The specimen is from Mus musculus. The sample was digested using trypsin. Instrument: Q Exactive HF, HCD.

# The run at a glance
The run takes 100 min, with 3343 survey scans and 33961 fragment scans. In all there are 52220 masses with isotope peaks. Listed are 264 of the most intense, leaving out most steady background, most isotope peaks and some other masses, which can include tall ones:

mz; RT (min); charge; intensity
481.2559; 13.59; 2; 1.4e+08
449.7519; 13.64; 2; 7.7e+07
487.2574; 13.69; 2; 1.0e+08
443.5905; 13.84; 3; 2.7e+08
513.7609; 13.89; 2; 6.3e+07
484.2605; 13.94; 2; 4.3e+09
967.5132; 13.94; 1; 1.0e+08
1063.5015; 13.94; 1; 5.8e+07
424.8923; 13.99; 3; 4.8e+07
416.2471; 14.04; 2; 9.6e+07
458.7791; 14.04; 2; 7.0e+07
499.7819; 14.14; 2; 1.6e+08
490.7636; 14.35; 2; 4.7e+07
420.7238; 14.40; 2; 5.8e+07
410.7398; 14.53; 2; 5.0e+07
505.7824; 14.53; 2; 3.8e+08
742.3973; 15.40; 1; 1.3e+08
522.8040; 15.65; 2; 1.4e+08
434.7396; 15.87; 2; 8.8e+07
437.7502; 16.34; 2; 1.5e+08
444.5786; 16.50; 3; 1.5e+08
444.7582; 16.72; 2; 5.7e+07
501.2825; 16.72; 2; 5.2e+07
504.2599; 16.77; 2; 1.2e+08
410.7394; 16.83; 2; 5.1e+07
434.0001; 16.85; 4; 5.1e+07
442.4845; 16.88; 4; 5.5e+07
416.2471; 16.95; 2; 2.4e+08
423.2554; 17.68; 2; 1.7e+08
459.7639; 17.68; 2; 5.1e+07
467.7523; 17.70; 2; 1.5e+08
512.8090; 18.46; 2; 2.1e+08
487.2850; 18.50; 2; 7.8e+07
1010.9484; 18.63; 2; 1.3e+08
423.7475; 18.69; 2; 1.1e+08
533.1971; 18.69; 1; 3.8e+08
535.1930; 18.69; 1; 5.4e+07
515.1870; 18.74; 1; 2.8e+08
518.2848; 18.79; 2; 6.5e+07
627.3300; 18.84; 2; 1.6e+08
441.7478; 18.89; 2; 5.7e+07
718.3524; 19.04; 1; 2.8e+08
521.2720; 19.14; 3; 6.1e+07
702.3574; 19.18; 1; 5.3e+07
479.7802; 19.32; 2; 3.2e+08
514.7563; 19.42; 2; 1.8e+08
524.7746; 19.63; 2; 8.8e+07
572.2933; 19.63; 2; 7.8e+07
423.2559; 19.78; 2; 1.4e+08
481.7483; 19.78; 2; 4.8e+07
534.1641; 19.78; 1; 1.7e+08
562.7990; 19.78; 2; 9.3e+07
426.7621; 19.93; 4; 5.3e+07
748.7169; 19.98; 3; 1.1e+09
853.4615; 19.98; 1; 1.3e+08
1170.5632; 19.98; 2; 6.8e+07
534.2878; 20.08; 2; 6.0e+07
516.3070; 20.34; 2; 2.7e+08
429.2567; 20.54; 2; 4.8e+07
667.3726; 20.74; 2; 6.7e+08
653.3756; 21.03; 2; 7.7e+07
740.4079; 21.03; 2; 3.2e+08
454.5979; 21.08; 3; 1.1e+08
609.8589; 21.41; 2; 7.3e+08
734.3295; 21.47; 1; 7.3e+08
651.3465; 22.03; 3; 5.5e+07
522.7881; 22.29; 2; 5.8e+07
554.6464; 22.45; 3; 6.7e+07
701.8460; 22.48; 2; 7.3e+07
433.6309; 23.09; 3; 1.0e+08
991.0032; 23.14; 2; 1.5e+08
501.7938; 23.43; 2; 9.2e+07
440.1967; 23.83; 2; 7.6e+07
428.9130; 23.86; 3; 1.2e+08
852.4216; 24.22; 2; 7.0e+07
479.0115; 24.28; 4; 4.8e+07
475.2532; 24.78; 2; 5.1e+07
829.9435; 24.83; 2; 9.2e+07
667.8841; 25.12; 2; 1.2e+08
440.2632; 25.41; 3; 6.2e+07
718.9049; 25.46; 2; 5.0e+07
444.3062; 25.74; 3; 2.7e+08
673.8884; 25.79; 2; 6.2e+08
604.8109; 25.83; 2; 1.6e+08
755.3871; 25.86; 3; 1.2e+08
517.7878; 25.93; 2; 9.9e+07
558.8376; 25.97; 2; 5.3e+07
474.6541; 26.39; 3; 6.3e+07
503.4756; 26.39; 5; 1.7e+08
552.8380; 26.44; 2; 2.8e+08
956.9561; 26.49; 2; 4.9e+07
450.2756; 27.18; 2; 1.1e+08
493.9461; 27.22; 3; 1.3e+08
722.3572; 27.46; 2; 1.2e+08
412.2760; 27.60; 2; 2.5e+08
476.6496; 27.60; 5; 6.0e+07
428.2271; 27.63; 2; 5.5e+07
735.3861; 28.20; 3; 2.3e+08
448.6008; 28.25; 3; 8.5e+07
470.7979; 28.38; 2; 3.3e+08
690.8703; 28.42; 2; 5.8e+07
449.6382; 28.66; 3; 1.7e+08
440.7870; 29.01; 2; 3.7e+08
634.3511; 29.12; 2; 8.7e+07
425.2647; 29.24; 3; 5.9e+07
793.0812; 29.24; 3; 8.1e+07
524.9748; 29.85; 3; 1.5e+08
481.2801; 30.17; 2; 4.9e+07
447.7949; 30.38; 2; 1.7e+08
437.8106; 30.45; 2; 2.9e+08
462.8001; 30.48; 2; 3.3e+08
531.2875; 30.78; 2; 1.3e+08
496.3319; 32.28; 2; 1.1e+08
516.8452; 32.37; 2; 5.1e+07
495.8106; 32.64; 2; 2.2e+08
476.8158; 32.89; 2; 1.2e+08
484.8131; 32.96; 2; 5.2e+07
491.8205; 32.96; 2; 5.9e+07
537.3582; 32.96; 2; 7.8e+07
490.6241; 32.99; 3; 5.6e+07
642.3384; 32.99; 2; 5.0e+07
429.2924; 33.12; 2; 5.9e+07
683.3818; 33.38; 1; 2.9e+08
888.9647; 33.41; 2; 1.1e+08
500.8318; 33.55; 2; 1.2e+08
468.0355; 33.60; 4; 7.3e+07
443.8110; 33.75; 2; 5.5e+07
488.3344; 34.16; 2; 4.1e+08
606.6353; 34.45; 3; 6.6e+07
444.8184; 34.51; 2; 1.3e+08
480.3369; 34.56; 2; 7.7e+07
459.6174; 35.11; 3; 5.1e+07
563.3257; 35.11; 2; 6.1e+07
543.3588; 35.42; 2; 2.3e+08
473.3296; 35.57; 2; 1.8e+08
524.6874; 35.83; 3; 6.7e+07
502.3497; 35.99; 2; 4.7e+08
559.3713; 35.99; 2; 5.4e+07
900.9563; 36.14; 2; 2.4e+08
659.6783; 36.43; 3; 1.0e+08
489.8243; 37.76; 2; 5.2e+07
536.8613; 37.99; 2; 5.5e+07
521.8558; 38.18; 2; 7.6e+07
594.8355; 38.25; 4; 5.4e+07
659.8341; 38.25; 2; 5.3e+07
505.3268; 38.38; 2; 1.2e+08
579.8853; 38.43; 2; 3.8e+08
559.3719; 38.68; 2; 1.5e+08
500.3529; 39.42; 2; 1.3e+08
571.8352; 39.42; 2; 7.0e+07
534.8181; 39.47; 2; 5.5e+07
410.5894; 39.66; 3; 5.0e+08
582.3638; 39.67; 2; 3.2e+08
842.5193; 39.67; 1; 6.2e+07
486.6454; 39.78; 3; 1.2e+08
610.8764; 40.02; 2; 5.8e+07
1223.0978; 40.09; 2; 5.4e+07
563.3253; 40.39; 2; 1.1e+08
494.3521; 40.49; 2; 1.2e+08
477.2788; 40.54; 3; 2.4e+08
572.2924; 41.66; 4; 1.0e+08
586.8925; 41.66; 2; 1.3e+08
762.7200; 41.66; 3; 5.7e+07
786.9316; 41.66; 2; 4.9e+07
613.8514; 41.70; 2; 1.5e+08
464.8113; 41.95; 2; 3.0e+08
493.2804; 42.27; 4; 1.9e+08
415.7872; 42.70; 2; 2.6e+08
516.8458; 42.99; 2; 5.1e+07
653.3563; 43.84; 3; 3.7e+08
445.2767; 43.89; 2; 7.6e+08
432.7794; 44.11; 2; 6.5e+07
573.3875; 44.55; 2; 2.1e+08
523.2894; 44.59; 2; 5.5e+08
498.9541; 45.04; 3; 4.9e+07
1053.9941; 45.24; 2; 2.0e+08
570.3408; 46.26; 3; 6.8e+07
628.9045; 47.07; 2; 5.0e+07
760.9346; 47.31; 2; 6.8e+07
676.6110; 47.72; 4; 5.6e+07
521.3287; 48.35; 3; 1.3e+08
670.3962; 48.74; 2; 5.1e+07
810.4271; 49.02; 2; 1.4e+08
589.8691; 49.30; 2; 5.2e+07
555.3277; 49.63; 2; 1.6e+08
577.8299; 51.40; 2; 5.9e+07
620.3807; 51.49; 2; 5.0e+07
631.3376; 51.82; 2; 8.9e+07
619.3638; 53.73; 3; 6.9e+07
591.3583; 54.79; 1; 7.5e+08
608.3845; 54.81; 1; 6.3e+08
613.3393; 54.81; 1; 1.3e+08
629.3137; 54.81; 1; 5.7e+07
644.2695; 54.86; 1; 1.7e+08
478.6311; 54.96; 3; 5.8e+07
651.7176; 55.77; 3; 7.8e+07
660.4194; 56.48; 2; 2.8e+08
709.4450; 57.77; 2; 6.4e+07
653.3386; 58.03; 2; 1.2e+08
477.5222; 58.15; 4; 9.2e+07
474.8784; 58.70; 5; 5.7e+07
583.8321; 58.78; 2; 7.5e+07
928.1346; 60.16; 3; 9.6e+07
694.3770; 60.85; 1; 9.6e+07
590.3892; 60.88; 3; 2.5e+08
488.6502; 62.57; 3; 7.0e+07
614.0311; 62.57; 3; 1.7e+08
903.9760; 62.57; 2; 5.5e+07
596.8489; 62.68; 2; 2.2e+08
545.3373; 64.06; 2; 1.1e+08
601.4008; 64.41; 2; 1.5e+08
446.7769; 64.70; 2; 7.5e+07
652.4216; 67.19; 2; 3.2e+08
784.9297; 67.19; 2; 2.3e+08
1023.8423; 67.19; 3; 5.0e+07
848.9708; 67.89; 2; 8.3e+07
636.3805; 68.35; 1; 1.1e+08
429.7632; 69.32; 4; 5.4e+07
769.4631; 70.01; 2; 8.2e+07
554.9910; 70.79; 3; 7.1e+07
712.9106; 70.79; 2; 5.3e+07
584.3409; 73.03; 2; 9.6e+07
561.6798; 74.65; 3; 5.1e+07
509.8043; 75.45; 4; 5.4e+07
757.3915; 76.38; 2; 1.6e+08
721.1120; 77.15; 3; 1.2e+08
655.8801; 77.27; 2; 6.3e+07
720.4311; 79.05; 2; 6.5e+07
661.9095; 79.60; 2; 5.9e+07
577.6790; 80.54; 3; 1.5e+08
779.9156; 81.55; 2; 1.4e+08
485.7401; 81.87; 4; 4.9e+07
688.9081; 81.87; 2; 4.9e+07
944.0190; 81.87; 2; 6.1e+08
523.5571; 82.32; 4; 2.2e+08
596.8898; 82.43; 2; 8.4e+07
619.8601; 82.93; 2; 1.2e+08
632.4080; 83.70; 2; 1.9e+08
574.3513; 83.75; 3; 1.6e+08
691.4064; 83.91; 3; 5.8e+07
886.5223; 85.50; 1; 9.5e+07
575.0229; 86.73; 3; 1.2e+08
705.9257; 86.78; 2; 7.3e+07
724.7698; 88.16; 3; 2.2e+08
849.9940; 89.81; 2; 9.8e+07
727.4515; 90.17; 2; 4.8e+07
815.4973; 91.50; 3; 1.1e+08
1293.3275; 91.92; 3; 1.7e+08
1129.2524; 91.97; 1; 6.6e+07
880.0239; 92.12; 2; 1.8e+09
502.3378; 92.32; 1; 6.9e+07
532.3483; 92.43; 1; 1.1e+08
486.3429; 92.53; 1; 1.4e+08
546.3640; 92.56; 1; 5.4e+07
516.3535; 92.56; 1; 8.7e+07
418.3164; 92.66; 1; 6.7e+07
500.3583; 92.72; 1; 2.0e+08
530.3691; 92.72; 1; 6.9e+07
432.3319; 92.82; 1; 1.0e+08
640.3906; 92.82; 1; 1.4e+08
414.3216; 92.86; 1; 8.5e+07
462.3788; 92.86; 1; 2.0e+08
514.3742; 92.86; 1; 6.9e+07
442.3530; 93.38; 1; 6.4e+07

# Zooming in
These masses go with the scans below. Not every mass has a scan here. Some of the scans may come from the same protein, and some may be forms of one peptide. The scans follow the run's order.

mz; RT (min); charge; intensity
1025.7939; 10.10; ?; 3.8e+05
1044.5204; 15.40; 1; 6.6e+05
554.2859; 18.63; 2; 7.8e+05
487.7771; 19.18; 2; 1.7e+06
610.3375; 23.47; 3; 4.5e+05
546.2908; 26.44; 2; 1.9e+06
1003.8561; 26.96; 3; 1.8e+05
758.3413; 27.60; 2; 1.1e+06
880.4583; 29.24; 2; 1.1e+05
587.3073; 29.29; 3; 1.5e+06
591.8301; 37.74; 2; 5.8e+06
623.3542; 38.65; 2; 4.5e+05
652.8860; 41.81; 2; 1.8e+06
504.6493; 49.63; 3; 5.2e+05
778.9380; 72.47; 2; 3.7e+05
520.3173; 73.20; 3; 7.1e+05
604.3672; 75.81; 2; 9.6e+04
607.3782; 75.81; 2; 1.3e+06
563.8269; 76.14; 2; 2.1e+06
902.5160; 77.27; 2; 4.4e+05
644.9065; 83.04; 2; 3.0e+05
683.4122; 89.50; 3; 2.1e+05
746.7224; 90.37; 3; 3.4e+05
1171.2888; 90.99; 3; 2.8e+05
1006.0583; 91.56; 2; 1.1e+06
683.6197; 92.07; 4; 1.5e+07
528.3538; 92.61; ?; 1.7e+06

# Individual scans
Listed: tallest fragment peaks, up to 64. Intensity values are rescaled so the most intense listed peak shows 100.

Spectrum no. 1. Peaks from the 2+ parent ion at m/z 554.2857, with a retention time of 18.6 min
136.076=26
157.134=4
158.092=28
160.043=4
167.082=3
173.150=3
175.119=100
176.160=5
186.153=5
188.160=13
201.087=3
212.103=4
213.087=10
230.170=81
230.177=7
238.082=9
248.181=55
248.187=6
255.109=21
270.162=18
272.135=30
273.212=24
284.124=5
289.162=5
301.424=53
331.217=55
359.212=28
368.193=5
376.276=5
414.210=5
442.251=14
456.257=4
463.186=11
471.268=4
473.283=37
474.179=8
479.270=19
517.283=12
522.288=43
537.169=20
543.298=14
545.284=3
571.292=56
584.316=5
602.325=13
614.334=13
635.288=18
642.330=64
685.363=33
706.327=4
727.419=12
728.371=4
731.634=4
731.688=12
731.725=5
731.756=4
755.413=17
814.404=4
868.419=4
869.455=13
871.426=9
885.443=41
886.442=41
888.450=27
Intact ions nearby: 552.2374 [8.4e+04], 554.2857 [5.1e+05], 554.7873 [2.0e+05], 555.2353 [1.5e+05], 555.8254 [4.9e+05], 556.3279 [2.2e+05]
Matches:
- (tmt)-EM(ox)EALNR (firm, 99%)
Protein: Monocarboxylate transporter 2 (Slc16a7, O70451)
Interpreted peaks: {"y1-NH3": 158.092, "y1": 175.119, "cleaved tag": 230.170, "y2-NH3": 272.135, "y2": 289.162, "a1": 331.217, "b1": 359.212, "b2-CH4SO": 442.251, "y4-NH3": 456.257, "y4": 473.283, "p-CH4SO++": 522.288, "p-H2O++": 545.284, "b3-CH4SO": 571.292, "y5-H2O": 584.316, "y5": 602.325, "b3": 635.288, "b4-CH4SO": 642.330, "y6-CH4SO": 685.363, "b4": 706.327, "b5-CH4SO": 755.413, "b6-CH4SO": 869.455}

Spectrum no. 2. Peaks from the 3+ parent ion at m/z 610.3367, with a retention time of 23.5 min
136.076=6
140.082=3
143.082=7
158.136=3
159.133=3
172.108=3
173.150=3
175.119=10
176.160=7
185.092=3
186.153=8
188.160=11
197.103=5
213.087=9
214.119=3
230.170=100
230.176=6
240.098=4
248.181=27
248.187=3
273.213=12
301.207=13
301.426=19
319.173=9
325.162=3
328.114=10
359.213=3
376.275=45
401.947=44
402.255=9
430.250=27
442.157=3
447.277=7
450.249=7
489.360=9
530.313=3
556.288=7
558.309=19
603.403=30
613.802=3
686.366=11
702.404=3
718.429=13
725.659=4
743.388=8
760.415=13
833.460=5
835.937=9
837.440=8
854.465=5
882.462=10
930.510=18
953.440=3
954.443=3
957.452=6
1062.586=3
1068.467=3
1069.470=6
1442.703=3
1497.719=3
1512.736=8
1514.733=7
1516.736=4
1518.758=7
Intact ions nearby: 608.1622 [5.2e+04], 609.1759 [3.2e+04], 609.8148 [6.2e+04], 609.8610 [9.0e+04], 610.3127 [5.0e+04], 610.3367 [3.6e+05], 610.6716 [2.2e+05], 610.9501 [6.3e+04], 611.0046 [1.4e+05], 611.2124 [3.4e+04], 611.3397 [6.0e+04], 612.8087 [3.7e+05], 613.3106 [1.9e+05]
Matches:
- (tmt)-AEQQGRPDDNLK(tmt) (firm, 99%)
Protein: Adenylate kinase isoenzyme 5 (Ak5, Q920P5)
Interpreted peaks: {"cleaved tag": 230.170, "a1": 273.213, "b1": 301.207, "int PDD": 328.114, "y1": 376.275, "a2": 402.255, "b2": 430.250, "int PDDN": 442.157, "b6++": 450.249, "y2": 489.360, "a3": 530.313, "b8++": 556.288, "b3": 558.309, "y3": 603.403, "b9++": 613.802, "b4": 686.366, "y4": 718.429, "b5": 743.388, "y5": 833.460, "b6-NH3": 882.462, "y6": 930.510}

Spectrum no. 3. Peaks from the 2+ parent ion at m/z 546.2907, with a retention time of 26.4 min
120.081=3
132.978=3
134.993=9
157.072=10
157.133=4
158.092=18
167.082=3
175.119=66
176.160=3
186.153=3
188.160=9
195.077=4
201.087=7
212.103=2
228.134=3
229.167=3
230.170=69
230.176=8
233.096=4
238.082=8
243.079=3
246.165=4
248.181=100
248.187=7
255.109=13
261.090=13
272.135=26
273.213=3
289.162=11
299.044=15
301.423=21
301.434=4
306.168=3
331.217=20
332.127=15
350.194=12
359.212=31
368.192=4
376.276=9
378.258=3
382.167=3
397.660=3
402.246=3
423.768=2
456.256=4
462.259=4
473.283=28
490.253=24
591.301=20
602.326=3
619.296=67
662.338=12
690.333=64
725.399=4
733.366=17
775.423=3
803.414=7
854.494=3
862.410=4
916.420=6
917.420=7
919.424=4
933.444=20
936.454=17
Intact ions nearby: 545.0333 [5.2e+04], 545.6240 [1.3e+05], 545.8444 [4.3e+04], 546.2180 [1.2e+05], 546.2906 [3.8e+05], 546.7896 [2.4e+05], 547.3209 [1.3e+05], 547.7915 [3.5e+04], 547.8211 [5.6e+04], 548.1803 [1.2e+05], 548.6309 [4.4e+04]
Compared with scan 1, this peptide measures about 15.99 Da lighter. The peaks in common include that scan's b1, y1, y2, y4 and y5. Moved by the same mass: scan 1's b3 to 619.296, b4 to 690.333.
Matches:
- (tmt)-EMEALNR (firm, 99%)
Protein: Monocarboxylate transporter 2 (Slc16a7, O70451)
Interpreted peaks: {"y1-NH3": 158.092, "y1": 175.119, "int EA": 201.087, "int LN": 228.134, "cleaved tag": 230.170, "int ME-CO": 233.096, "int ME-H2O": 243.079, "int ME": 261.090, "y2-NH3": 272.135, "y2": 289.162, "a1": 331.217, "int MEA": 332.127, "b1": 359.212, "y3": 402.246, "y4-NH3": 456.256, "a2": 462.259, "y4": 473.283, "b2": 490.253, "a3": 591.301, "y5": 602.326, "b3": 619.296, "a4": 662.338, "b4": 690.333, "y6": 733.366, "a5": 775.423, "b5": 803.414}

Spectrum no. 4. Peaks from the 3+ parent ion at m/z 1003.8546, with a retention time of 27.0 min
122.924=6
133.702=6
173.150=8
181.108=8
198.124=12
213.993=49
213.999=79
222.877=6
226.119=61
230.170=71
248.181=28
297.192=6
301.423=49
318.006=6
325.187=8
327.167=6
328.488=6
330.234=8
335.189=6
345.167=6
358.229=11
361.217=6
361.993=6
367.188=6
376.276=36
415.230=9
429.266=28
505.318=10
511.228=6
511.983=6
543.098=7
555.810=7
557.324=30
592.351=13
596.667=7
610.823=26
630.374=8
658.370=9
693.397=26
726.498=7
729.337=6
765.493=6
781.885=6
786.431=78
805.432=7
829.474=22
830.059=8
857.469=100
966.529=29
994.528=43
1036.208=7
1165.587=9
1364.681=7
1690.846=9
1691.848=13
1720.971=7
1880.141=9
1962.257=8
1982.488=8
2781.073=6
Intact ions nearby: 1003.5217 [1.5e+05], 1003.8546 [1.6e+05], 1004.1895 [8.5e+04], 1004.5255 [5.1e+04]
Matches:
- (tmt)-QAQTQAHPQVPTQAQSQEQTSEK(tmt) as its M+1 isotope (good, 90%)
- (tmt)-QAQTQAHPQ(deam)VPTQAQSQEQTSEK(tmt) (speculative, 5%)
Protein: CDKN1A interacting zinc finger protein 1 (Ciz1, Q8VEH2)
Interpreted peaks under the best match: {"cleaved tag": 230.170, "int PQV": 325.187, "int PTQ": 327.167, "a1": 330.234, "b1": 358.229, "y1": 376.276, "b2": 429.266, "y2": 505.318, "b3": 557.324, "y3": 592.351, "a4": 630.374, "b4": 658.370, "y4": 693.397, "b5": 786.431, "a6": 829.474, "b6": 857.469, "a7": 966.529, "b7": 994.528, "y8": 1165.587, "y10": 1364.681, "y13": 1690.846, "y13 M+1": 1691.848}

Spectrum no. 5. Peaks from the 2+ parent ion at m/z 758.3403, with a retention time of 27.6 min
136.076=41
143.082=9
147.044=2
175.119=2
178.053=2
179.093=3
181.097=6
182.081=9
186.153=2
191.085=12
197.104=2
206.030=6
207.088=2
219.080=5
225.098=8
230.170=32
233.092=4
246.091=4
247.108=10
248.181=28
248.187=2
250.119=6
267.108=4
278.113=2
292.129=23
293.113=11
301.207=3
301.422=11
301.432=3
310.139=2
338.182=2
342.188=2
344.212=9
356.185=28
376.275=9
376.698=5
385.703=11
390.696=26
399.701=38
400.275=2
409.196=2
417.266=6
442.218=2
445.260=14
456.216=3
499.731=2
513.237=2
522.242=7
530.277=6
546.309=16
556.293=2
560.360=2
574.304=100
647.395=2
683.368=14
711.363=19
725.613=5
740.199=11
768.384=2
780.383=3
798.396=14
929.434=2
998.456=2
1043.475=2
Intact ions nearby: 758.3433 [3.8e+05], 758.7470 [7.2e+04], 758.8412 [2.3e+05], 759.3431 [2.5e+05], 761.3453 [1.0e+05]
Matches:
- (tmt)-NTEHSMNYQY (firm, 99%)
Protein: Interleukin enhancer-binding factor 3 (Ilf3, Q9Z1X4)
Interpreted peaks: {"Y immonium": 136.076, "y1": 182.081, "int SM-CO": 191.085, "int HS-CO": 197.104, "int HS-H2O": 207.088, "int SM": 219.080, "int HS": 225.098, "cleaved tag": 230.170, "int MN": 246.091, "int NY-CO": 250.119, "int EH": 267.108, "int NY": 278.113, "y2-H2O": 292.129, "y2-NH3": 293.113, "y2": 310.139, "b1": 344.212, "b5-H2O++": 390.696, "b5++": 399.701, "a2": 417.266, "b2": 445.260, "b6-H2O++": 456.216, "b7-H2O++": 513.237, "b7++": 522.242, "a3": 546.309, "b3-H2O": 556.293, "b3": 574.304, "a4": 683.368, "b4": 711.363, "b5-H2O": 780.383, "b5": 798.396, "b6": 929.434, "b7": 1043.475}

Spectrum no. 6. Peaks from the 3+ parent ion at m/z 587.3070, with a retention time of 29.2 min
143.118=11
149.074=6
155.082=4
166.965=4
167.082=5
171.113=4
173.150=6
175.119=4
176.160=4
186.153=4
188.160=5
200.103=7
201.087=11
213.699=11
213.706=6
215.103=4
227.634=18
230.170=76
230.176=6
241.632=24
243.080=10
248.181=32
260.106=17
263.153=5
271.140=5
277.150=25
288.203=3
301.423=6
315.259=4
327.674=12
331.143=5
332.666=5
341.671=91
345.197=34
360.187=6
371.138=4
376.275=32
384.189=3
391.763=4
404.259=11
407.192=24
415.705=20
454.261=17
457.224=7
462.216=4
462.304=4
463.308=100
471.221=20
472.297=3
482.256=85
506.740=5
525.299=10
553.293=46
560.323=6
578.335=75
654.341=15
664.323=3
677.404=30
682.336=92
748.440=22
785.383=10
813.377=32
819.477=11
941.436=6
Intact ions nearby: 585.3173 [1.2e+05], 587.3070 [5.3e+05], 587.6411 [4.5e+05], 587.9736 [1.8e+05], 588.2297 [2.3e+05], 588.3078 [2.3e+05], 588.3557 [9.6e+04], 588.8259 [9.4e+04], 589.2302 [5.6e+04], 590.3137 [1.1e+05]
Matches:
- (tmt)-DHAEMQAAVDSK(tmt) (firm, 99%)
Protein: Disabled homolog 2-interacting protein (Dab2ip, Q3UHC7)
Interpreted peaks: {"int AV-CO": 143.118, "int AV": 171.113, "int QA": 200.103, "int AE": 201.087, "int VD": 215.103, "cleaved tag": 230.170, "b2++": 241.632, "int MQ": 260.106, "int QAA": 271.140, "b3++": 277.150, "int MQA": 331.143, "b4-H2O++": 332.666, "b4++": 341.671, "b1": 345.197, "y1": 376.275, "b5++": 407.192, "a2": 454.261, "b6-H2O++": 462.216, "y2": 463.308, "b6++": 471.221, "b2": 482.256, "b7++": 506.740, "a3": 525.299, "b3": 553.293, "y3-H2O": 560.323, "y3": 578.335, "a4": 654.341, "b4-H2O": 664.323, "y4": 677.404, "b4": 682.336, "y5": 748.440, "a5": 785.383, "b5": 813.377, "y6": 819.477, "b6": 941.436}

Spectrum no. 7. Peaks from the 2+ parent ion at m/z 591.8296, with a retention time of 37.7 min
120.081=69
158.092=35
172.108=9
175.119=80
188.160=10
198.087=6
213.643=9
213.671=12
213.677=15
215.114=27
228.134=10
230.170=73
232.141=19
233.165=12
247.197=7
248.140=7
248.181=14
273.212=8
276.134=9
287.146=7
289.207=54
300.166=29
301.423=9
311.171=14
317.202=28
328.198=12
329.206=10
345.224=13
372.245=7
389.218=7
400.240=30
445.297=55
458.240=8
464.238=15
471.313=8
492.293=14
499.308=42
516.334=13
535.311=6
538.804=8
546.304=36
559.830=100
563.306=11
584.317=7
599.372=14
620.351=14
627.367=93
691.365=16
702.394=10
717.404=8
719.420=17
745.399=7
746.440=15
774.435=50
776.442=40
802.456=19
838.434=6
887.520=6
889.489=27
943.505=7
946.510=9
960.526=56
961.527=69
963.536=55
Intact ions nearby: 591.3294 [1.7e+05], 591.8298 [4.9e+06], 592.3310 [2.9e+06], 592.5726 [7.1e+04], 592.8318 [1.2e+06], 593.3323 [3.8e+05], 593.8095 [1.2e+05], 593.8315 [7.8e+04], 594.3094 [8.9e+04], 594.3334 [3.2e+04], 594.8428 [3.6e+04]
Matches:
- (tmt)-SM(ox)VQFIGR (firm, 99%)
Protein: Mitochondrial carrier homolog 2 (Mtch2, Q791V5)
Interpreted peaks: {"F immonium": 120.081, "y1-NH3": 158.092, "y1": 175.119, "y2-NH3": 215.114, "cleaved tag": 230.170, "y2": 232.141, "a1": 289.207, "b1": 317.202, "y3-NH3": 328.198, "y3": 345.224, "int QFI": 389.218, "b2-CH4SO": 400.240, "b2": 464.238, "y4": 492.293, "b3-CH4SO": 499.308, "a3": 535.311, "p-CH4SO++": 559.830, "b3": 563.306, "y5": 620.351, "b4-CH4SO": 627.367, "b4": 691.365, "y6-NH3": 702.394, "y6": 719.420, "b5-CH4SO": 774.435, "y7-CH4SO": 802.456, "b5": 838.434, "b6-CH4SO": 887.520}

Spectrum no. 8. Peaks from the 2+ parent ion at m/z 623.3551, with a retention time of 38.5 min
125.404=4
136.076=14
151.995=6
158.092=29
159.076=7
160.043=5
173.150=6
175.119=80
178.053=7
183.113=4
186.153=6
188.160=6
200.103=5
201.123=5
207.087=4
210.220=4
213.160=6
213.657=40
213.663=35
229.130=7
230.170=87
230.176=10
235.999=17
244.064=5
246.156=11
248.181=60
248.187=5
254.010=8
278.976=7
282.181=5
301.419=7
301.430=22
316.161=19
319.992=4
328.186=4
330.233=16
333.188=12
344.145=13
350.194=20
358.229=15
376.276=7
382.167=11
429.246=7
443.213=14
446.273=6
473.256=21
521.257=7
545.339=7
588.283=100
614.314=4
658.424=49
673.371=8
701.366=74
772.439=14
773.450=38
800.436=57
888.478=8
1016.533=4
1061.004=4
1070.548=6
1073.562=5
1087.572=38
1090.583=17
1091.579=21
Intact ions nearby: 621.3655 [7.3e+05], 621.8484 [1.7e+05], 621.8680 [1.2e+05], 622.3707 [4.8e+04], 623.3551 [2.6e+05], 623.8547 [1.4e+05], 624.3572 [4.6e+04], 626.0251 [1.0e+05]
Matches:
- (tmt)-QDDLVISAR (firm, 99%)
Protein: Diacylglycerol lipase-alpha (Dagla, Q6WQJ1)
Interpreted peaks: {"y1-NH3": 158.092, "int SA": 159.076, "y1": 175.119, "int IS-H2O": 183.113, "int IS": 201.123, "int LV": 213.160, "y2-NH3": 229.130, "cleaved tag": 230.170, "y2": 246.156, "y3-NH3": 316.161, "int DLV": 328.186, "a1": 330.233, "y3": 333.188, "int DDL": 344.145, "b1": 358.229, "y4-NH3": 429.246, "int DDLV": 443.213, "y4": 446.273, "b2": 473.256, "y5": 545.339, "b3": 588.283, "y6": 658.424, "a4": 673.371, "b4": 701.366, "a5": 772.439, "y7": 773.450, "b5": 800.436, "y8": 888.478}

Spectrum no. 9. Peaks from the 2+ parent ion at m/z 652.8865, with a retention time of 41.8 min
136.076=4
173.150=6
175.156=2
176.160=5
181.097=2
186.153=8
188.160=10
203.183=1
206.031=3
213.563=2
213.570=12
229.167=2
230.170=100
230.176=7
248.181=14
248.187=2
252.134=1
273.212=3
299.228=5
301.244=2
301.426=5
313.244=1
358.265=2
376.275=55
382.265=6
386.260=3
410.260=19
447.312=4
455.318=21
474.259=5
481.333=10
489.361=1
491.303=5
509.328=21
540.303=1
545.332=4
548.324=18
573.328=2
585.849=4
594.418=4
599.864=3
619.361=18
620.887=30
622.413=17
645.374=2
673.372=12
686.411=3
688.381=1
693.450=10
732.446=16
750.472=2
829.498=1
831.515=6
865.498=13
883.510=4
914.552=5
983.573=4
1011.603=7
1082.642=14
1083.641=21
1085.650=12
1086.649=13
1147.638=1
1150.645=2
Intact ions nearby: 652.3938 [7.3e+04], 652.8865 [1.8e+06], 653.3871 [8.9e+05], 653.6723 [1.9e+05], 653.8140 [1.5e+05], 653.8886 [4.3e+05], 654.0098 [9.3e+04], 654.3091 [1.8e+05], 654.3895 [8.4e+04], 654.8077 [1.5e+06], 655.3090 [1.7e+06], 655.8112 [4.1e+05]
Matches:
- (tmt)-PM(ox)VLAGDK(tmt) (fair, 80%)
- (tmt)-P(ox)MVLAGDK(tmt) (speculative, 20%)
Protein: Voltage-dependent calcium channel subunit alpha-2/delta-1 (Cacna2d1, O08532)
Interpreted peaks under the best match: {"cleaved tag": 230.170, "a1": 299.228, "y1-H2O": 358.265, "y1": 376.275, "b2-CH4SO": 410.260, "b2": 474.259, "y2": 491.303, "b3-CH4SO": 509.328, "a3": 545.332, "y3": 548.324, "b3": 573.328, "y4": 619.361, "p-CH4SO++": 620.887, "b4-CH4SO": 622.413, "b4": 686.411, "b5-CH4SO": 693.450, "y5": 732.446, "b6-CH4SO": 750.472, "y6": 831.515, "b7-CH4SO": 865.498, "y7-CH4SO": 914.552}

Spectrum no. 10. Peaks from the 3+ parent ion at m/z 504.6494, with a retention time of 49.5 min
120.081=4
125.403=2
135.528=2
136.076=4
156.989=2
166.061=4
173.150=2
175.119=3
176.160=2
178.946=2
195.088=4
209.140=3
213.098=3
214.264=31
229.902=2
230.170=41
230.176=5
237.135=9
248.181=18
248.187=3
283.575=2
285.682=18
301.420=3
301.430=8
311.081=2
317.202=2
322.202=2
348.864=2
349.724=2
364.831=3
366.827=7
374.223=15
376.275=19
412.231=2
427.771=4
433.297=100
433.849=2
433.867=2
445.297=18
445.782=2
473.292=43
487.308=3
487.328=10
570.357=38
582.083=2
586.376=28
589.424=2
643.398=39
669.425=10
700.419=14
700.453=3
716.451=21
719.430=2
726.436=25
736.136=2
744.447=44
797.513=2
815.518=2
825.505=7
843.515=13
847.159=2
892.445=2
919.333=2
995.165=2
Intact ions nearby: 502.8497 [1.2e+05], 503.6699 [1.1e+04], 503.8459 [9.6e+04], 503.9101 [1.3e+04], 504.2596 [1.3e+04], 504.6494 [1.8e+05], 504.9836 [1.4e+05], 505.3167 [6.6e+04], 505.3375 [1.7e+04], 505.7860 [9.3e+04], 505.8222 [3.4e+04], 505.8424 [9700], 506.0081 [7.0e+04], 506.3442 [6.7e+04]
Matches:
- (tmt)-SGVLGTVVHGK(tmt) (firm, 99%)
Protein: Mitochondrial carrier homolog 2 (Mtch2, Q791V5)
Interpreted peaks: {"int HG": 195.088, "int VH-CO": 209.140, "cleaved tag": 230.170, "int VH": 237.135, "y3++": 285.682, "b1": 317.202, "b2": 374.223, "y1": 376.275, "y2": 433.297, "a3": 445.297, "b3": 473.292, "y3": 570.357, "b4": 586.376, "b5": 643.398, "y4": 669.425, "a6": 716.451, "b6-H2O": 726.436, "b6": 744.447, "a7": 815.518, "b7-H2O": 825.505, "b7": 843.515}

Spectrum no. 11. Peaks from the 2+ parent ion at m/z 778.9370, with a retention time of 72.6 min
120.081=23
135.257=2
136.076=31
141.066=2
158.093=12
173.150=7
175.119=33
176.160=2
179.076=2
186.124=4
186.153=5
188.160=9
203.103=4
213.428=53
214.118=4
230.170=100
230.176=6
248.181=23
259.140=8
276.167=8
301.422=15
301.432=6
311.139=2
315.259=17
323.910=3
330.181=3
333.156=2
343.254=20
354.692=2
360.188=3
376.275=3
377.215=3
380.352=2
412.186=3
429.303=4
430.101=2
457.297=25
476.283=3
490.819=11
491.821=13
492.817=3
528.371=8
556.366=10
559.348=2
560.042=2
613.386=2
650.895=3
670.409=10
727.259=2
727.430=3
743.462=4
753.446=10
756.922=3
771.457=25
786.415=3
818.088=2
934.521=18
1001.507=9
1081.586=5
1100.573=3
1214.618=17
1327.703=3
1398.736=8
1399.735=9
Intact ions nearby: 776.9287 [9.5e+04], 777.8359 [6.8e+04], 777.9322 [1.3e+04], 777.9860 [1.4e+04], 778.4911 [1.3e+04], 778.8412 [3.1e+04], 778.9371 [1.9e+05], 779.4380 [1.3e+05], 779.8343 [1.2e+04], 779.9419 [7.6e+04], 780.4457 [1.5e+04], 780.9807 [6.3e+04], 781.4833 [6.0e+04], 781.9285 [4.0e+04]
Matches:
- (tmt)-LNVGGTYFVTTR (firm, 99%)
Protein: Potassium channel tetramerisation domain containing 2 (Kctd2, A2A9V9)
Interpreted peaks: {"F immonium": 120.081, "Y immonium": 136.076, "y1-NH3": 158.093, "y1": 175.119, "int NV-CO": 186.124, "int TT": 203.103, "int NV": 214.118, "cleaved tag": 230.170, "y2-NH3": 259.140, "y2": 276.167, "int YF": 311.139, "a1": 315.259, "b1": 343.254, "y3-NH3": 360.188, "y3": 377.215, "int TYF": 412.186, "a2": 429.303, "b2": 457.297, "y4": 476.283, "a3": 528.371, "b3": 556.366, "b4": 613.386, "b5": 670.409, "a6": 743.462, "b6-H2O": 753.446, "b6": 771.457, "y6": 786.415, "b7": 934.521, "y9": 1001.507, "b8": 1081.586, "y10": 1100.573, "y11": 1214.618}

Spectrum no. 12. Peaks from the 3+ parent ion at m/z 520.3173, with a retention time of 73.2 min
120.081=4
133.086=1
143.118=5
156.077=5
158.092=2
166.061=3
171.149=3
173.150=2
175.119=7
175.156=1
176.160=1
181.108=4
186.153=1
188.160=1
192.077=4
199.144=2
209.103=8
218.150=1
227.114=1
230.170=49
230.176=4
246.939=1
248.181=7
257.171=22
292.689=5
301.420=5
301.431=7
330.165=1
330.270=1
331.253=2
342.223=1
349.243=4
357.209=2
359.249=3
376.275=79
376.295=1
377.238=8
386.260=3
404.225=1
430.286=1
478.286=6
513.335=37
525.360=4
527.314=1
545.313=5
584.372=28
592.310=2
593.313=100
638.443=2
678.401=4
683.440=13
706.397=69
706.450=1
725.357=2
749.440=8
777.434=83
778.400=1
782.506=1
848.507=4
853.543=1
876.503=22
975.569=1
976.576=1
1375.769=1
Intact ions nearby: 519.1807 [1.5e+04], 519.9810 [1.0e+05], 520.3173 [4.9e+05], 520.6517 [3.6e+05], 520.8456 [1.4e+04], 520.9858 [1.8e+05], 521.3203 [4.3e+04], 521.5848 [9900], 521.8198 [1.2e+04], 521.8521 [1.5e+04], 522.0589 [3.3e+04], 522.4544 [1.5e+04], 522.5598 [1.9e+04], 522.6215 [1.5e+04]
Matches:
- (tmt)-FTDLAVVAHK(tmt) (firm, 99%)
Protein: Inward rectifier potassium channel 13 (Kcnj13, P86046)
Interpreted peaks: {"F immonium": 120.081, "int VV-CO": 171.149, "int AH-CO": 181.108, "int VV": 199.144, "int AH": 209.103, "cleaved tag": 230.170, "y2++": 257.171, "y3++": 292.689, "int TDL": 330.165, "y4++": 342.223, "a1": 349.243, "y1-NH3": 359.249, "y1": 376.275, "b1": 377.238, "b2": 478.286, "y2": 513.335, "y3": 584.372, "b3": 593.313, "a4": 678.401, "y4": 683.440, "b4": 706.397, "a5": 749.440, "b5": 777.434, "y5": 782.506, "a6": 848.507, "y6": 853.543, "b6": 876.503, "b7": 975.569, "b7 M+1": 976.576}

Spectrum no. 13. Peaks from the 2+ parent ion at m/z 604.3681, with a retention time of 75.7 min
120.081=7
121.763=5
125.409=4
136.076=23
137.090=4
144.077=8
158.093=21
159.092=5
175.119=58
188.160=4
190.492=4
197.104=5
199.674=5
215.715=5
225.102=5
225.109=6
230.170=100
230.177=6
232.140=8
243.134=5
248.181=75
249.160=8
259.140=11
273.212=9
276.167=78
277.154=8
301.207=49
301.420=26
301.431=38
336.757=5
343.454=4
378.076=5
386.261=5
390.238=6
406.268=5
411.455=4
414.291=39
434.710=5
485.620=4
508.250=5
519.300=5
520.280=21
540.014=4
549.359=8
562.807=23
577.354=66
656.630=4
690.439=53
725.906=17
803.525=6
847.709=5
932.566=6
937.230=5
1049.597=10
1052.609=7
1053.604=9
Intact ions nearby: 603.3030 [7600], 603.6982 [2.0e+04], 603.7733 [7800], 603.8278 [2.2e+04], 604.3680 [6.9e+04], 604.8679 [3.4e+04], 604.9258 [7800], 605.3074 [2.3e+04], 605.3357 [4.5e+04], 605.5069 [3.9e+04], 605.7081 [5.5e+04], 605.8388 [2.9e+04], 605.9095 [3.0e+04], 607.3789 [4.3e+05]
Matches:
- (tmt)-ALYLLETR (firm, 99%)
Protein: Golgin subfamily A member 1 (Golga1, Q9CW79)
Interpreted peaks: {"Y immonium": 136.076, "y1-NH3": 158.093, "y1": 175.119, "cleaved tag": 230.170, "int LE": 243.134, "int LY-CO": 249.160, "y2-NH3": 259.140, "a1": 273.212, "y2": 276.167, "int LY": 277.154, "b1": 301.207, "int LYL": 390.238, "b2": 414.291, "a3": 549.359, "b3": 577.354, "b4": 690.439, "b5": 803.525, "b6": 932.566}

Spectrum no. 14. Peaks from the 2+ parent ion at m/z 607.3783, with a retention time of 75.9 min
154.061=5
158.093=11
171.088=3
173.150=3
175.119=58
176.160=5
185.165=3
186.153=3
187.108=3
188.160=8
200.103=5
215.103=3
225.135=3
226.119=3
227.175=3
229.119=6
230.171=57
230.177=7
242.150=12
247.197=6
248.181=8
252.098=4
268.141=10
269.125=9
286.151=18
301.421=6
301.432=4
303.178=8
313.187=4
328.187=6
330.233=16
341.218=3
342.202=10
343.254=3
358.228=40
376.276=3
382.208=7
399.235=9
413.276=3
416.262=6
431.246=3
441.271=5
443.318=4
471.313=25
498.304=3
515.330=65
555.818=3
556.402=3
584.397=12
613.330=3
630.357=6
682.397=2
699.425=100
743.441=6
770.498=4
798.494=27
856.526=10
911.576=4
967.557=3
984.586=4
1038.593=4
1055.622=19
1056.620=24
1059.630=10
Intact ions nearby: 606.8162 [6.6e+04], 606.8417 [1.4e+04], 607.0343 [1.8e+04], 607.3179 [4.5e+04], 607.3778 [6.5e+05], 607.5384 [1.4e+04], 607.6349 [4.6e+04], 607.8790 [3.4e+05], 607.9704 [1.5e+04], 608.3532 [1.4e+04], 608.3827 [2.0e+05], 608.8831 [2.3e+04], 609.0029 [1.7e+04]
Matches:
- (tmt)-QLLDVLQR (firm, 99%)
Protein: Diacylglycerol lipase-alpha (Dagla, Q6WQJ1)
Interpreted peaks: {"y1-NH3": 158.093, "y1": 175.119, "int DV-CO": 187.108, "int DV": 215.103, "int LL": 227.175, "int LD": 229.119, "cleaved tag": 230.171, "int LQ": 242.150, "y2-NH3": 286.151, "y2": 303.178, "int LDV": 328.187, "a1": 330.233, "int VLQ": 341.218, "int LLD": 342.202, "b1": 358.228, "y3-NH3": 399.235, "y3": 416.262, "int LLDV": 441.271, "a2": 443.318, "b2": 471.313, "y4-NH3": 498.304, "y4": 515.330, "a3": 556.402, "b3": 584.397, "y5-NH3": 613.330, "y5": 630.357, "b4-NH3": 682.397, "b4": 699.425, "y6": 743.441, "a5": 770.498, "b5": 798.494, "y7": 856.526, "b6": 911.576}

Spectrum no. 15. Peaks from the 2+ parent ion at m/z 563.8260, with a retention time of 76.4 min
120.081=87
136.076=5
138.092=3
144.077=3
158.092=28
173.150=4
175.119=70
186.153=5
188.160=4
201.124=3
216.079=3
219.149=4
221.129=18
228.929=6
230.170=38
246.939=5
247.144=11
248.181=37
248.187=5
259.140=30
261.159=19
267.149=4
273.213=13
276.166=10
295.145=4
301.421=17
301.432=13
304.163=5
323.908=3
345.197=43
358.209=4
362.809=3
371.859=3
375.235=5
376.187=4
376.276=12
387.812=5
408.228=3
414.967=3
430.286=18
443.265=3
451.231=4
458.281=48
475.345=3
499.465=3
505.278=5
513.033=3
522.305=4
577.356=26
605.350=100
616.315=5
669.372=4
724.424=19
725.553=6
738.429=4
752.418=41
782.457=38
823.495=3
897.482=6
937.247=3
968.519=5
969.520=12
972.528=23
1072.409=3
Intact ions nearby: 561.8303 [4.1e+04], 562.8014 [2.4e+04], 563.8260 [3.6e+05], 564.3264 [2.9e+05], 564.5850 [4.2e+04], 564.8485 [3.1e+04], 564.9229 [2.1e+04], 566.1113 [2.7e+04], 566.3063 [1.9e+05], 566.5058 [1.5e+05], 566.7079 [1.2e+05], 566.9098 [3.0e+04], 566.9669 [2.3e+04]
Matches:
- (tmt)-DLFFVTR (firm, 99%)
Protein: Disabled homolog 2-interacting protein (Dab2ip, Q3UHC7)
Interpreted peaks: {"F immonium": 120.081, "y1-NH3": 158.092, "y1": 175.119, "int VT": 201.124, "int FV-CO": 219.149, "cleaved tag": 230.170, "int FV": 247.144, "y2-NH3": 259.140, "int LF": 261.159, "int FF-CO": 267.149, "y2": 276.166, "int FF": 295.145, "b1": 345.197, "y3-NH3": 358.209, "y3": 375.235, "int LFF": 408.228, "a2": 430.286, "b2": 458.281, "y4-NH3": 505.278, "y4": 522.305, "a3": 577.356, "b3": 605.350, "y5": 669.372, "a4": 724.424, "b4": 752.418, "y6": 782.457}

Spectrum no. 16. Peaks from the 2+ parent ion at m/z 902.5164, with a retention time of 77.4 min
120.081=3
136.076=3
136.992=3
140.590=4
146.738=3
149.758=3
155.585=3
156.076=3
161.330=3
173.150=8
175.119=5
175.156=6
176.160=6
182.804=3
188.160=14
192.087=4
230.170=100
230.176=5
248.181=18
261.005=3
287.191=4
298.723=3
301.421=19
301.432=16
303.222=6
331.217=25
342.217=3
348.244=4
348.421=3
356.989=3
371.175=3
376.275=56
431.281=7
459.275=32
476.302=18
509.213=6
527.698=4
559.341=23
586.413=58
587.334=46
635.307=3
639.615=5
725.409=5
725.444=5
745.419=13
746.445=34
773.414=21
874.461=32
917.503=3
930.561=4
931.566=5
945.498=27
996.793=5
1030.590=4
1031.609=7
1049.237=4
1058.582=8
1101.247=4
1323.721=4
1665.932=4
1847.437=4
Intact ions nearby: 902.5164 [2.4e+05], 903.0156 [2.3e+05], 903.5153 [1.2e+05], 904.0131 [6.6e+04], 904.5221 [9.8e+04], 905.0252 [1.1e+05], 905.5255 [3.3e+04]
Matches:
- (tmt)-TQQWTAIC(cam)PLK(tmt) (firm, 99%)
Protein: Gigaxonin (Gan, Q8CA72)
Interpreted peaks: {"cleaved tag": 230.170, "a1": 303.222, "b1": 331.217, "int IC(cam)P": 371.175, "y1": 376.275, "a2": 431.281, "b2": 459.275, "a3": 559.341, "y3": 586.413, "b3": 587.334, "a4": 745.419, "y4": 746.445, "b4": 773.414, "b5": 874.461, "a6": 917.503, "y6": 930.561, "b6": 945.498, "a7": 1030.590, "y7": 1031.609, "b7": 1058.582}

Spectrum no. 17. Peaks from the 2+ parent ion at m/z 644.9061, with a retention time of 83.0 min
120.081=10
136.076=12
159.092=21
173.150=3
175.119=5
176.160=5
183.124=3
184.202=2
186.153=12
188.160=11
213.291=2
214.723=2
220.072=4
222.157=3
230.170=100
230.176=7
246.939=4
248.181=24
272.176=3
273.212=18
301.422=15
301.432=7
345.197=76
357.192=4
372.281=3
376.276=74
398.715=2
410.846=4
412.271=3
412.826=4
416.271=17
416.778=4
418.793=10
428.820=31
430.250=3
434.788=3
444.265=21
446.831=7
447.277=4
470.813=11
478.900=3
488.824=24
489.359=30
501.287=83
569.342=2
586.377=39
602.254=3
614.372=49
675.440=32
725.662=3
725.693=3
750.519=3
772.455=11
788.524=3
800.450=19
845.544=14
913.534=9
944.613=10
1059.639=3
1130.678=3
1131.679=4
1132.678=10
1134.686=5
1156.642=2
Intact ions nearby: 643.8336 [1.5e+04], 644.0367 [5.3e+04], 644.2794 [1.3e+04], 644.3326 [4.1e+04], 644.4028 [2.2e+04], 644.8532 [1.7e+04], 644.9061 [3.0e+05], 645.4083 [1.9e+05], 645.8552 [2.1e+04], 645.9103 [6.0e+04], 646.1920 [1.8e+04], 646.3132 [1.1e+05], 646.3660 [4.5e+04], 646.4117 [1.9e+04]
Matches:
- (tmt)-DVGIWLK(tmt) (firm, 99%)
Protein: LEM domain-containing protein 2 (Lemd2, Q6DVA0)
Interpreted peaks: {"W immonium": 159.092, "cleaved tag": 230.170, "b1": 345.197, "int GIW": 357.192, "y1": 376.276, "a2": 416.271, "b2": 444.265, "y2": 489.359, "b3": 501.287, "a4": 586.377, "b4": 614.372, "y3": 675.440, "a5": 772.455, "y4": 788.524, "b5": 800.450, "y5": 845.544, "b6": 913.534, "y6": 944.613}

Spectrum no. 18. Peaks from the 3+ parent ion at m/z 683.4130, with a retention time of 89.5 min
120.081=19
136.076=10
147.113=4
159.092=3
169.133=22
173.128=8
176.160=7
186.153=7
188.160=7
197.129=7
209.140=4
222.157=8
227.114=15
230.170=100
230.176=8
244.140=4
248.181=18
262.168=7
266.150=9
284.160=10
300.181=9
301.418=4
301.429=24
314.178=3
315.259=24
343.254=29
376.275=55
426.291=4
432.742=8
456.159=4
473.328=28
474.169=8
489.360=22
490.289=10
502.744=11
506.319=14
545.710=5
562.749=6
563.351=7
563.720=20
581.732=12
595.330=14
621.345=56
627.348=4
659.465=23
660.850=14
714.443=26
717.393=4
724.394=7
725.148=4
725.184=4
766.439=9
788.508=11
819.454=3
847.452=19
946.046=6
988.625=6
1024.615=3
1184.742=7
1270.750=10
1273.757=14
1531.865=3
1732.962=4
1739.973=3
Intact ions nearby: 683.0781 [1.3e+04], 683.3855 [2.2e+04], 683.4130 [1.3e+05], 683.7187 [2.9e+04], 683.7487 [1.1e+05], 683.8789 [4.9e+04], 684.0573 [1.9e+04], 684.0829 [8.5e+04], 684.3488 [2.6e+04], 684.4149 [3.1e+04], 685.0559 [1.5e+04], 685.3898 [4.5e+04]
Matches:
- (tmt)-LYDSRPVSLEGLLK(tmt) (firm, 99%)
Protein: Tachykinin-3 (Tac3, P55099)
Interpreted peaks: {"Y immonium": 136.076, "cleaved tag": 230.170, "int PVS-H2O": 266.150, "int PVS": 284.160, "a1": 315.259, "b1": 343.254, "y1": 376.275, "b5++": 432.742, "y2": 489.360, "b2": 506.319, "b3": 621.345, "y4": 659.465, "y11++": 714.443, "y5": 788.508, "b5-NH3": 847.452, "y7": 988.625, "p++": 1024.615, "y9": 1184.742}

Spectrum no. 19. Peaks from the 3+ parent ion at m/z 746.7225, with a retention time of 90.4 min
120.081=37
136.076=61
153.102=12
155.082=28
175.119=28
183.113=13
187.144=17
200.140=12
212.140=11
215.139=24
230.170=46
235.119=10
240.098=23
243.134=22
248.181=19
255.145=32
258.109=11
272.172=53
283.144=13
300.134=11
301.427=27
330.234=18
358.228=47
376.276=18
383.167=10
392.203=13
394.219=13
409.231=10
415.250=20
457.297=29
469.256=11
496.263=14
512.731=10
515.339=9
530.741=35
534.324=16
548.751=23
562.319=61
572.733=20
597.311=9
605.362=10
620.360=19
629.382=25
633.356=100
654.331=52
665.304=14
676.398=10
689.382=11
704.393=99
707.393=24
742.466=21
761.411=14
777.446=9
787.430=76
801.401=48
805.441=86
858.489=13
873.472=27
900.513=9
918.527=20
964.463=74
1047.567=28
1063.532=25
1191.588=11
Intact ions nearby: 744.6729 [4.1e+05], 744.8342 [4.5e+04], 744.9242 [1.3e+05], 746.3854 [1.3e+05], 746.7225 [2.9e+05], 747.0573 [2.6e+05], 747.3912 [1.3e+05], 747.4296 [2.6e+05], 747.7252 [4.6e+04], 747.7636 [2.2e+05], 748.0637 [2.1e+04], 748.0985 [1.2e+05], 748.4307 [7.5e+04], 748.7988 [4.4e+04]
Matches:
- (tmt)-QGFAATLEQVYFGTSHPR (firm, 99%)
Protein: Ceramide glucosyltransferase (Ugcg, O88693)
Interpreted peaks: {"F immonium": 120.081, "Y immonium": 136.076, "y1": 175.119, "int TL-CO": 187.144, "int TL": 215.139, "cleaved tag": 230.170, "int HP": 235.119, "int EQ-H2O": 240.098, "int LE": 243.134, "y2-NH3": 255.145, "int EQ": 258.109, "y2": 272.172, "a1": 330.234, "b1": 358.228, "int GTSH": 383.167, "y3-NH3": 392.203, "y3": 409.231, "b2": 415.250, "y4": 496.263, "a3": 534.324, "b3": 562.319, "y5": 597.311, "a4": 605.362, "b4": 633.356, "y6": 654.331, "a5": 676.398, "b5": 704.393, "a6": 777.446, "b6-H2O": 787.430, "y7": 801.401, "b6": 805.441, "b7-H2O": 900.513, "b7": 918.527, "y8": 964.463, "b8": 1047.567, "y9": 1063.532, "y10": 1191.588}

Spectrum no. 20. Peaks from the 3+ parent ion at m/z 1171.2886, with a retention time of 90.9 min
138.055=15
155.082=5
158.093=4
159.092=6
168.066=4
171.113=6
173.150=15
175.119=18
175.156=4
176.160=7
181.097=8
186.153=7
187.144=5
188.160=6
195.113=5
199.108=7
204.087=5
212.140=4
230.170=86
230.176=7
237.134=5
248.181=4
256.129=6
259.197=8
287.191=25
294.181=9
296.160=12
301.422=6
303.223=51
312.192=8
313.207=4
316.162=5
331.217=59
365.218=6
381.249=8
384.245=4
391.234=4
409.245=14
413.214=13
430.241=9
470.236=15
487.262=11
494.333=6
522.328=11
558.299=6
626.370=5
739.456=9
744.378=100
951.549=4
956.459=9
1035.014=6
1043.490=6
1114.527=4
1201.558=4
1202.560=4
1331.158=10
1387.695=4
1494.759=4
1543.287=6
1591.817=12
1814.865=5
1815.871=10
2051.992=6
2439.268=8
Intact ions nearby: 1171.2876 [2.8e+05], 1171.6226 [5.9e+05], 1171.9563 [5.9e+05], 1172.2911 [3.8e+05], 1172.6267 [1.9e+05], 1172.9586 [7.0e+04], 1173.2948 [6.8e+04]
Matches:
- (tmt)-TPPTLLSTLQYPRPSSGTLASASPDWAGPGTR (good, 90%)
Protein: Disabled homolog 2-interacting protein (Dab2ip, Q3UHC7)
Interpreted peaks: {"int GP": 155.082, "y1-NH3": 158.093, "W immonium": 159.092, "int PT-CO": 171.113, "y1": 175.119, "int PT-H2O": 181.097, "int PP": 195.113, "int PT": 199.108, "cleaved tag": 230.170, "int ASP": 256.129, "int PTL-H2O": 294.181, "int PPT": 296.160, "a1": 303.223, "int PTL": 312.192, "y3-NH3": 316.162, "b1": 331.217, "int PPTL": 409.245, "y4-NH3": 413.214, "y4": 430.241, "y5-NH3": 470.236, "y5": 487.262, "int PPTLL": 522.328, "y6": 558.299, "b4": 626.370, "b5": 739.456, "y7": 744.378, "y9": 956.459, "y10": 1043.490, "y11": 1114.527, "y12": 1201.558, "y12 M+1": 1202.560, "y19": 1814.865, "y19 M+1": 1815.871}

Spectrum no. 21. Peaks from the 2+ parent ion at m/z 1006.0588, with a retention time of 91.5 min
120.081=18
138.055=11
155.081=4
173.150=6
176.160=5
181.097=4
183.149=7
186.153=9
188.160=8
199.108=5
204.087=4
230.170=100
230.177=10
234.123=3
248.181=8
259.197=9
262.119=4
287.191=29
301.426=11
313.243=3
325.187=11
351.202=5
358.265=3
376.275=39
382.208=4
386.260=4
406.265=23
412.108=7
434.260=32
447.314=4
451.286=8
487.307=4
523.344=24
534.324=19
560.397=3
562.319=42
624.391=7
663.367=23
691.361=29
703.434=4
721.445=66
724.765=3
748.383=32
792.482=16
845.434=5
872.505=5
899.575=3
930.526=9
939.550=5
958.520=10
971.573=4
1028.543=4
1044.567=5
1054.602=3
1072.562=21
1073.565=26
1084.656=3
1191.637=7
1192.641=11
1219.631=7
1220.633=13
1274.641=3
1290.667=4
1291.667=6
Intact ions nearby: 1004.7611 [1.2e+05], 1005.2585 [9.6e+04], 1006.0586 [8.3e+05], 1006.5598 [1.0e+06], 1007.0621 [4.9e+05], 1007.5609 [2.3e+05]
Matches:
- (tmt)-GFQEGPLNFAPTFK(tmt) (firm, 99%)
Protein: Phosphatidylinositol 4,5-bisphosphate 5-phosphatase A (Inpp5j, P59644)
Interpreted peaks: {"F immonium": 120.081, "int GP": 155.081, "int PT-H2O": 181.097, "int PT": 199.108, "cleaved tag": 230.170, "int NF-CO": 234.123, "a1": 259.197, "int NF": 262.119, "b1": 287.191, "int PLN": 325.187, "y1-H2O": 358.265, "y1": 376.275, "int GPLN": 382.208, "a2": 406.265, "b2": 434.260, "y2": 523.344, "a3": 534.324, "b3": 562.319, "y3": 624.391, "a4": 663.367, "b4": 691.361, "y4-H2O": 703.434, "y4": 721.445, "b5": 748.383, "y5": 792.482, "b6": 845.434, "a7": 930.526, "y6": 939.550, "b7": 958.520, "a8": 1044.567, "b8": 1072.562, "b8 M+1": 1073.565, "a9": 1191.637, "b9": 1219.631, "b10": 1290.667}

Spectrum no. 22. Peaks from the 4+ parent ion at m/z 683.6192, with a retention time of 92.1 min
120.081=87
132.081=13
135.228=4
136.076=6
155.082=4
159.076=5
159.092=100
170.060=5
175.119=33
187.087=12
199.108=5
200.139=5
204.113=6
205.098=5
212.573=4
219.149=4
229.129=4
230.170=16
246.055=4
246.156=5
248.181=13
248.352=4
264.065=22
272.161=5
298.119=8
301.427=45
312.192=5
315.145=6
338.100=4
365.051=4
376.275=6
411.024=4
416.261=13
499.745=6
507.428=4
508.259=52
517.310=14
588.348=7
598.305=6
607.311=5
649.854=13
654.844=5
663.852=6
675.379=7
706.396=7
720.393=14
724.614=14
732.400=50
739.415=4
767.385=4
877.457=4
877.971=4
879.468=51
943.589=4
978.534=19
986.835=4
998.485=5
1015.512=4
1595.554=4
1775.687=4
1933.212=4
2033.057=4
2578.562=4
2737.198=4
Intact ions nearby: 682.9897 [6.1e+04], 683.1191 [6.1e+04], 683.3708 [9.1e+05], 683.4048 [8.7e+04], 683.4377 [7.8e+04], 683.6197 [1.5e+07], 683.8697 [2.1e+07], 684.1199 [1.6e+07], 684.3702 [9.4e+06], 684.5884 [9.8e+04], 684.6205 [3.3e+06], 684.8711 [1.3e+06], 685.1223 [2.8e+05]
Matches:
- (tmt)-RNRDEDPTLLWQVFGSATGLAR (firm, 99%)
Protein: Voltage-dependent calcium channel subunit alpha-2/delta-1 (Cacna2d1, O08532)
Interpreted peaks: {"F immonium": 120.081, "int SA": 159.076, "W immonium": 159.092, "y1": 175.119, "int PT": 199.108, "int FG": 205.098, "y2-NH3": 229.129, "cleaved tag": 230.170, "y2": 246.156, "int TGL": 272.161, "int PTL": 312.192, "int WQ": 315.145, "y4": 416.261, "b6-NH3++": 499.745, "b6++": 508.259, "y5": 517.310, "y6": 588.348, "b8-H2O++": 598.305, "b8++": 607.311, "b9-H2O++": 654.844, "b9++": 663.852, "y7": 675.379, "b10++": 720.393, "y8": 732.400, "int PTLLWQ": 739.415, "b12++": 877.457, "y9": 879.468, "y10": 978.534, "b6-NH3": 998.485, "b6": 1015.512}

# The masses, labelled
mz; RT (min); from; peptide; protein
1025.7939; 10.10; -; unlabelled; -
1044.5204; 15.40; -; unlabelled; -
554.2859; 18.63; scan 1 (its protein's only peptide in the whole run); (tmt)-EM(ox)EALNR; Slc16a7 (rests on one peptide)
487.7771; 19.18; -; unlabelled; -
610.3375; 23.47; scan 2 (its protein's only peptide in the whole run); (tmt)-AEQQGRPDDNLK(tmt); Ak5 (rests on one peptide)
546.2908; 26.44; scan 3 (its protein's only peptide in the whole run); (tmt)-EMEALNR; Slc16a7 (rests on one peptide)
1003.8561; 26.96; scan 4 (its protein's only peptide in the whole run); (tmt)-QAQTQAHPQVPTQAQSQEQTSEK(tmt) as its M+1 isotope; Ciz1 (rests on one peptide)
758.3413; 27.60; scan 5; (tmt)-NTEHSMNYQY; Ilf3
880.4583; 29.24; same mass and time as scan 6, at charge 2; (tmt)-DHAEMQAAVDSK(tmt); Dab2ip
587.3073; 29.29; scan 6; (tmt)-DHAEMQAAVDSK(tmt); Dab2ip
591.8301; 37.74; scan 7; (tmt)-SM(ox)VQFIGR; Mtch2
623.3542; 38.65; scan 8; (tmt)-QDDLVISAR; Dagla
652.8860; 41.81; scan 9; (tmt)-PM(ox)VLAGDK(tmt) (site uncertain); Cacna2d1
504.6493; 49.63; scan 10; (tmt)-SGVLGTVVHGK(tmt); Mtch2
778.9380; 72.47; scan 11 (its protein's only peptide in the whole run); (tmt)-LNVGGTYFVTTR; Kctd2 (rests on one peptide)
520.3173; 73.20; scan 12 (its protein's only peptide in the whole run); (tmt)-FTDLAVVAHK(tmt); Kcnj13 (rests on one peptide)
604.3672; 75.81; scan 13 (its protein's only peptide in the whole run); (tmt)-ALYLLETR; Golga1 (rests on one peptide)
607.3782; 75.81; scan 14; (tmt)-QLLDVLQR; Dagla
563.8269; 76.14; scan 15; (tmt)-DLFFVTR; Dab2ip
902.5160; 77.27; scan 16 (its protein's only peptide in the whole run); (tmt)-TQQWTAIC(cam)PLK(tmt); Gan (rests on one peptide)
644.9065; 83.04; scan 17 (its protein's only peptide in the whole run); (tmt)-DVGIWLK(tmt); Lemd2 (rests on one peptide)
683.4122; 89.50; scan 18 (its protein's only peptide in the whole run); (tmt)-LYDSRPVSLEGLLK(tmt); Tac3 (rests on one peptide)
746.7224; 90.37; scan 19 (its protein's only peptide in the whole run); (tmt)-QGFAATLEQVYFGTSHPR; Ugcg (rests on one peptide)
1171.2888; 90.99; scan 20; (tmt)-TPPTLLSTLQYPRPSSGTLASASPDWAGPGTR; Dab2ip
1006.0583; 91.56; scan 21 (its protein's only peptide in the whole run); (tmt)-GFQEGPLNFAPTFK(tmt); Inpp5j (rests on one peptide)
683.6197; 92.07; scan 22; (tmt)-RNRDEDPTLLWQVFGSATGLAR; Cacna2d1
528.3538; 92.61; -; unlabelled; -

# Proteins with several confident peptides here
- Scans 6, 15 and 20: 3 peptides of Disabled homolog 2-interacting protein (Dab2ip, Q3UHC7). These scans cover residues 709-715, 935-966 and 1116-1127 of its 1189 residues.
- Scans 7 and 10: 2 peptides of Mitochondrial carrier homolog 2 (Mtch2, Q791V5). These scans cover residues 80-90 and 148-155 of its 303 residues.
- Scans 8 and 14: 2 peptides of Diacylglycerol lipase-alpha (Dagla, Q6WQJ1). These scans cover residues 540-547 and 1036-1044 of its 1044 residues.
- Scans 9 and 22: 2 peptides of Voltage-dependent calcium channel subunit alpha-2/delta-1 (Cacna2d1, O08532). These scans cover residues 195-216 and 433-440 of its 1103 residues.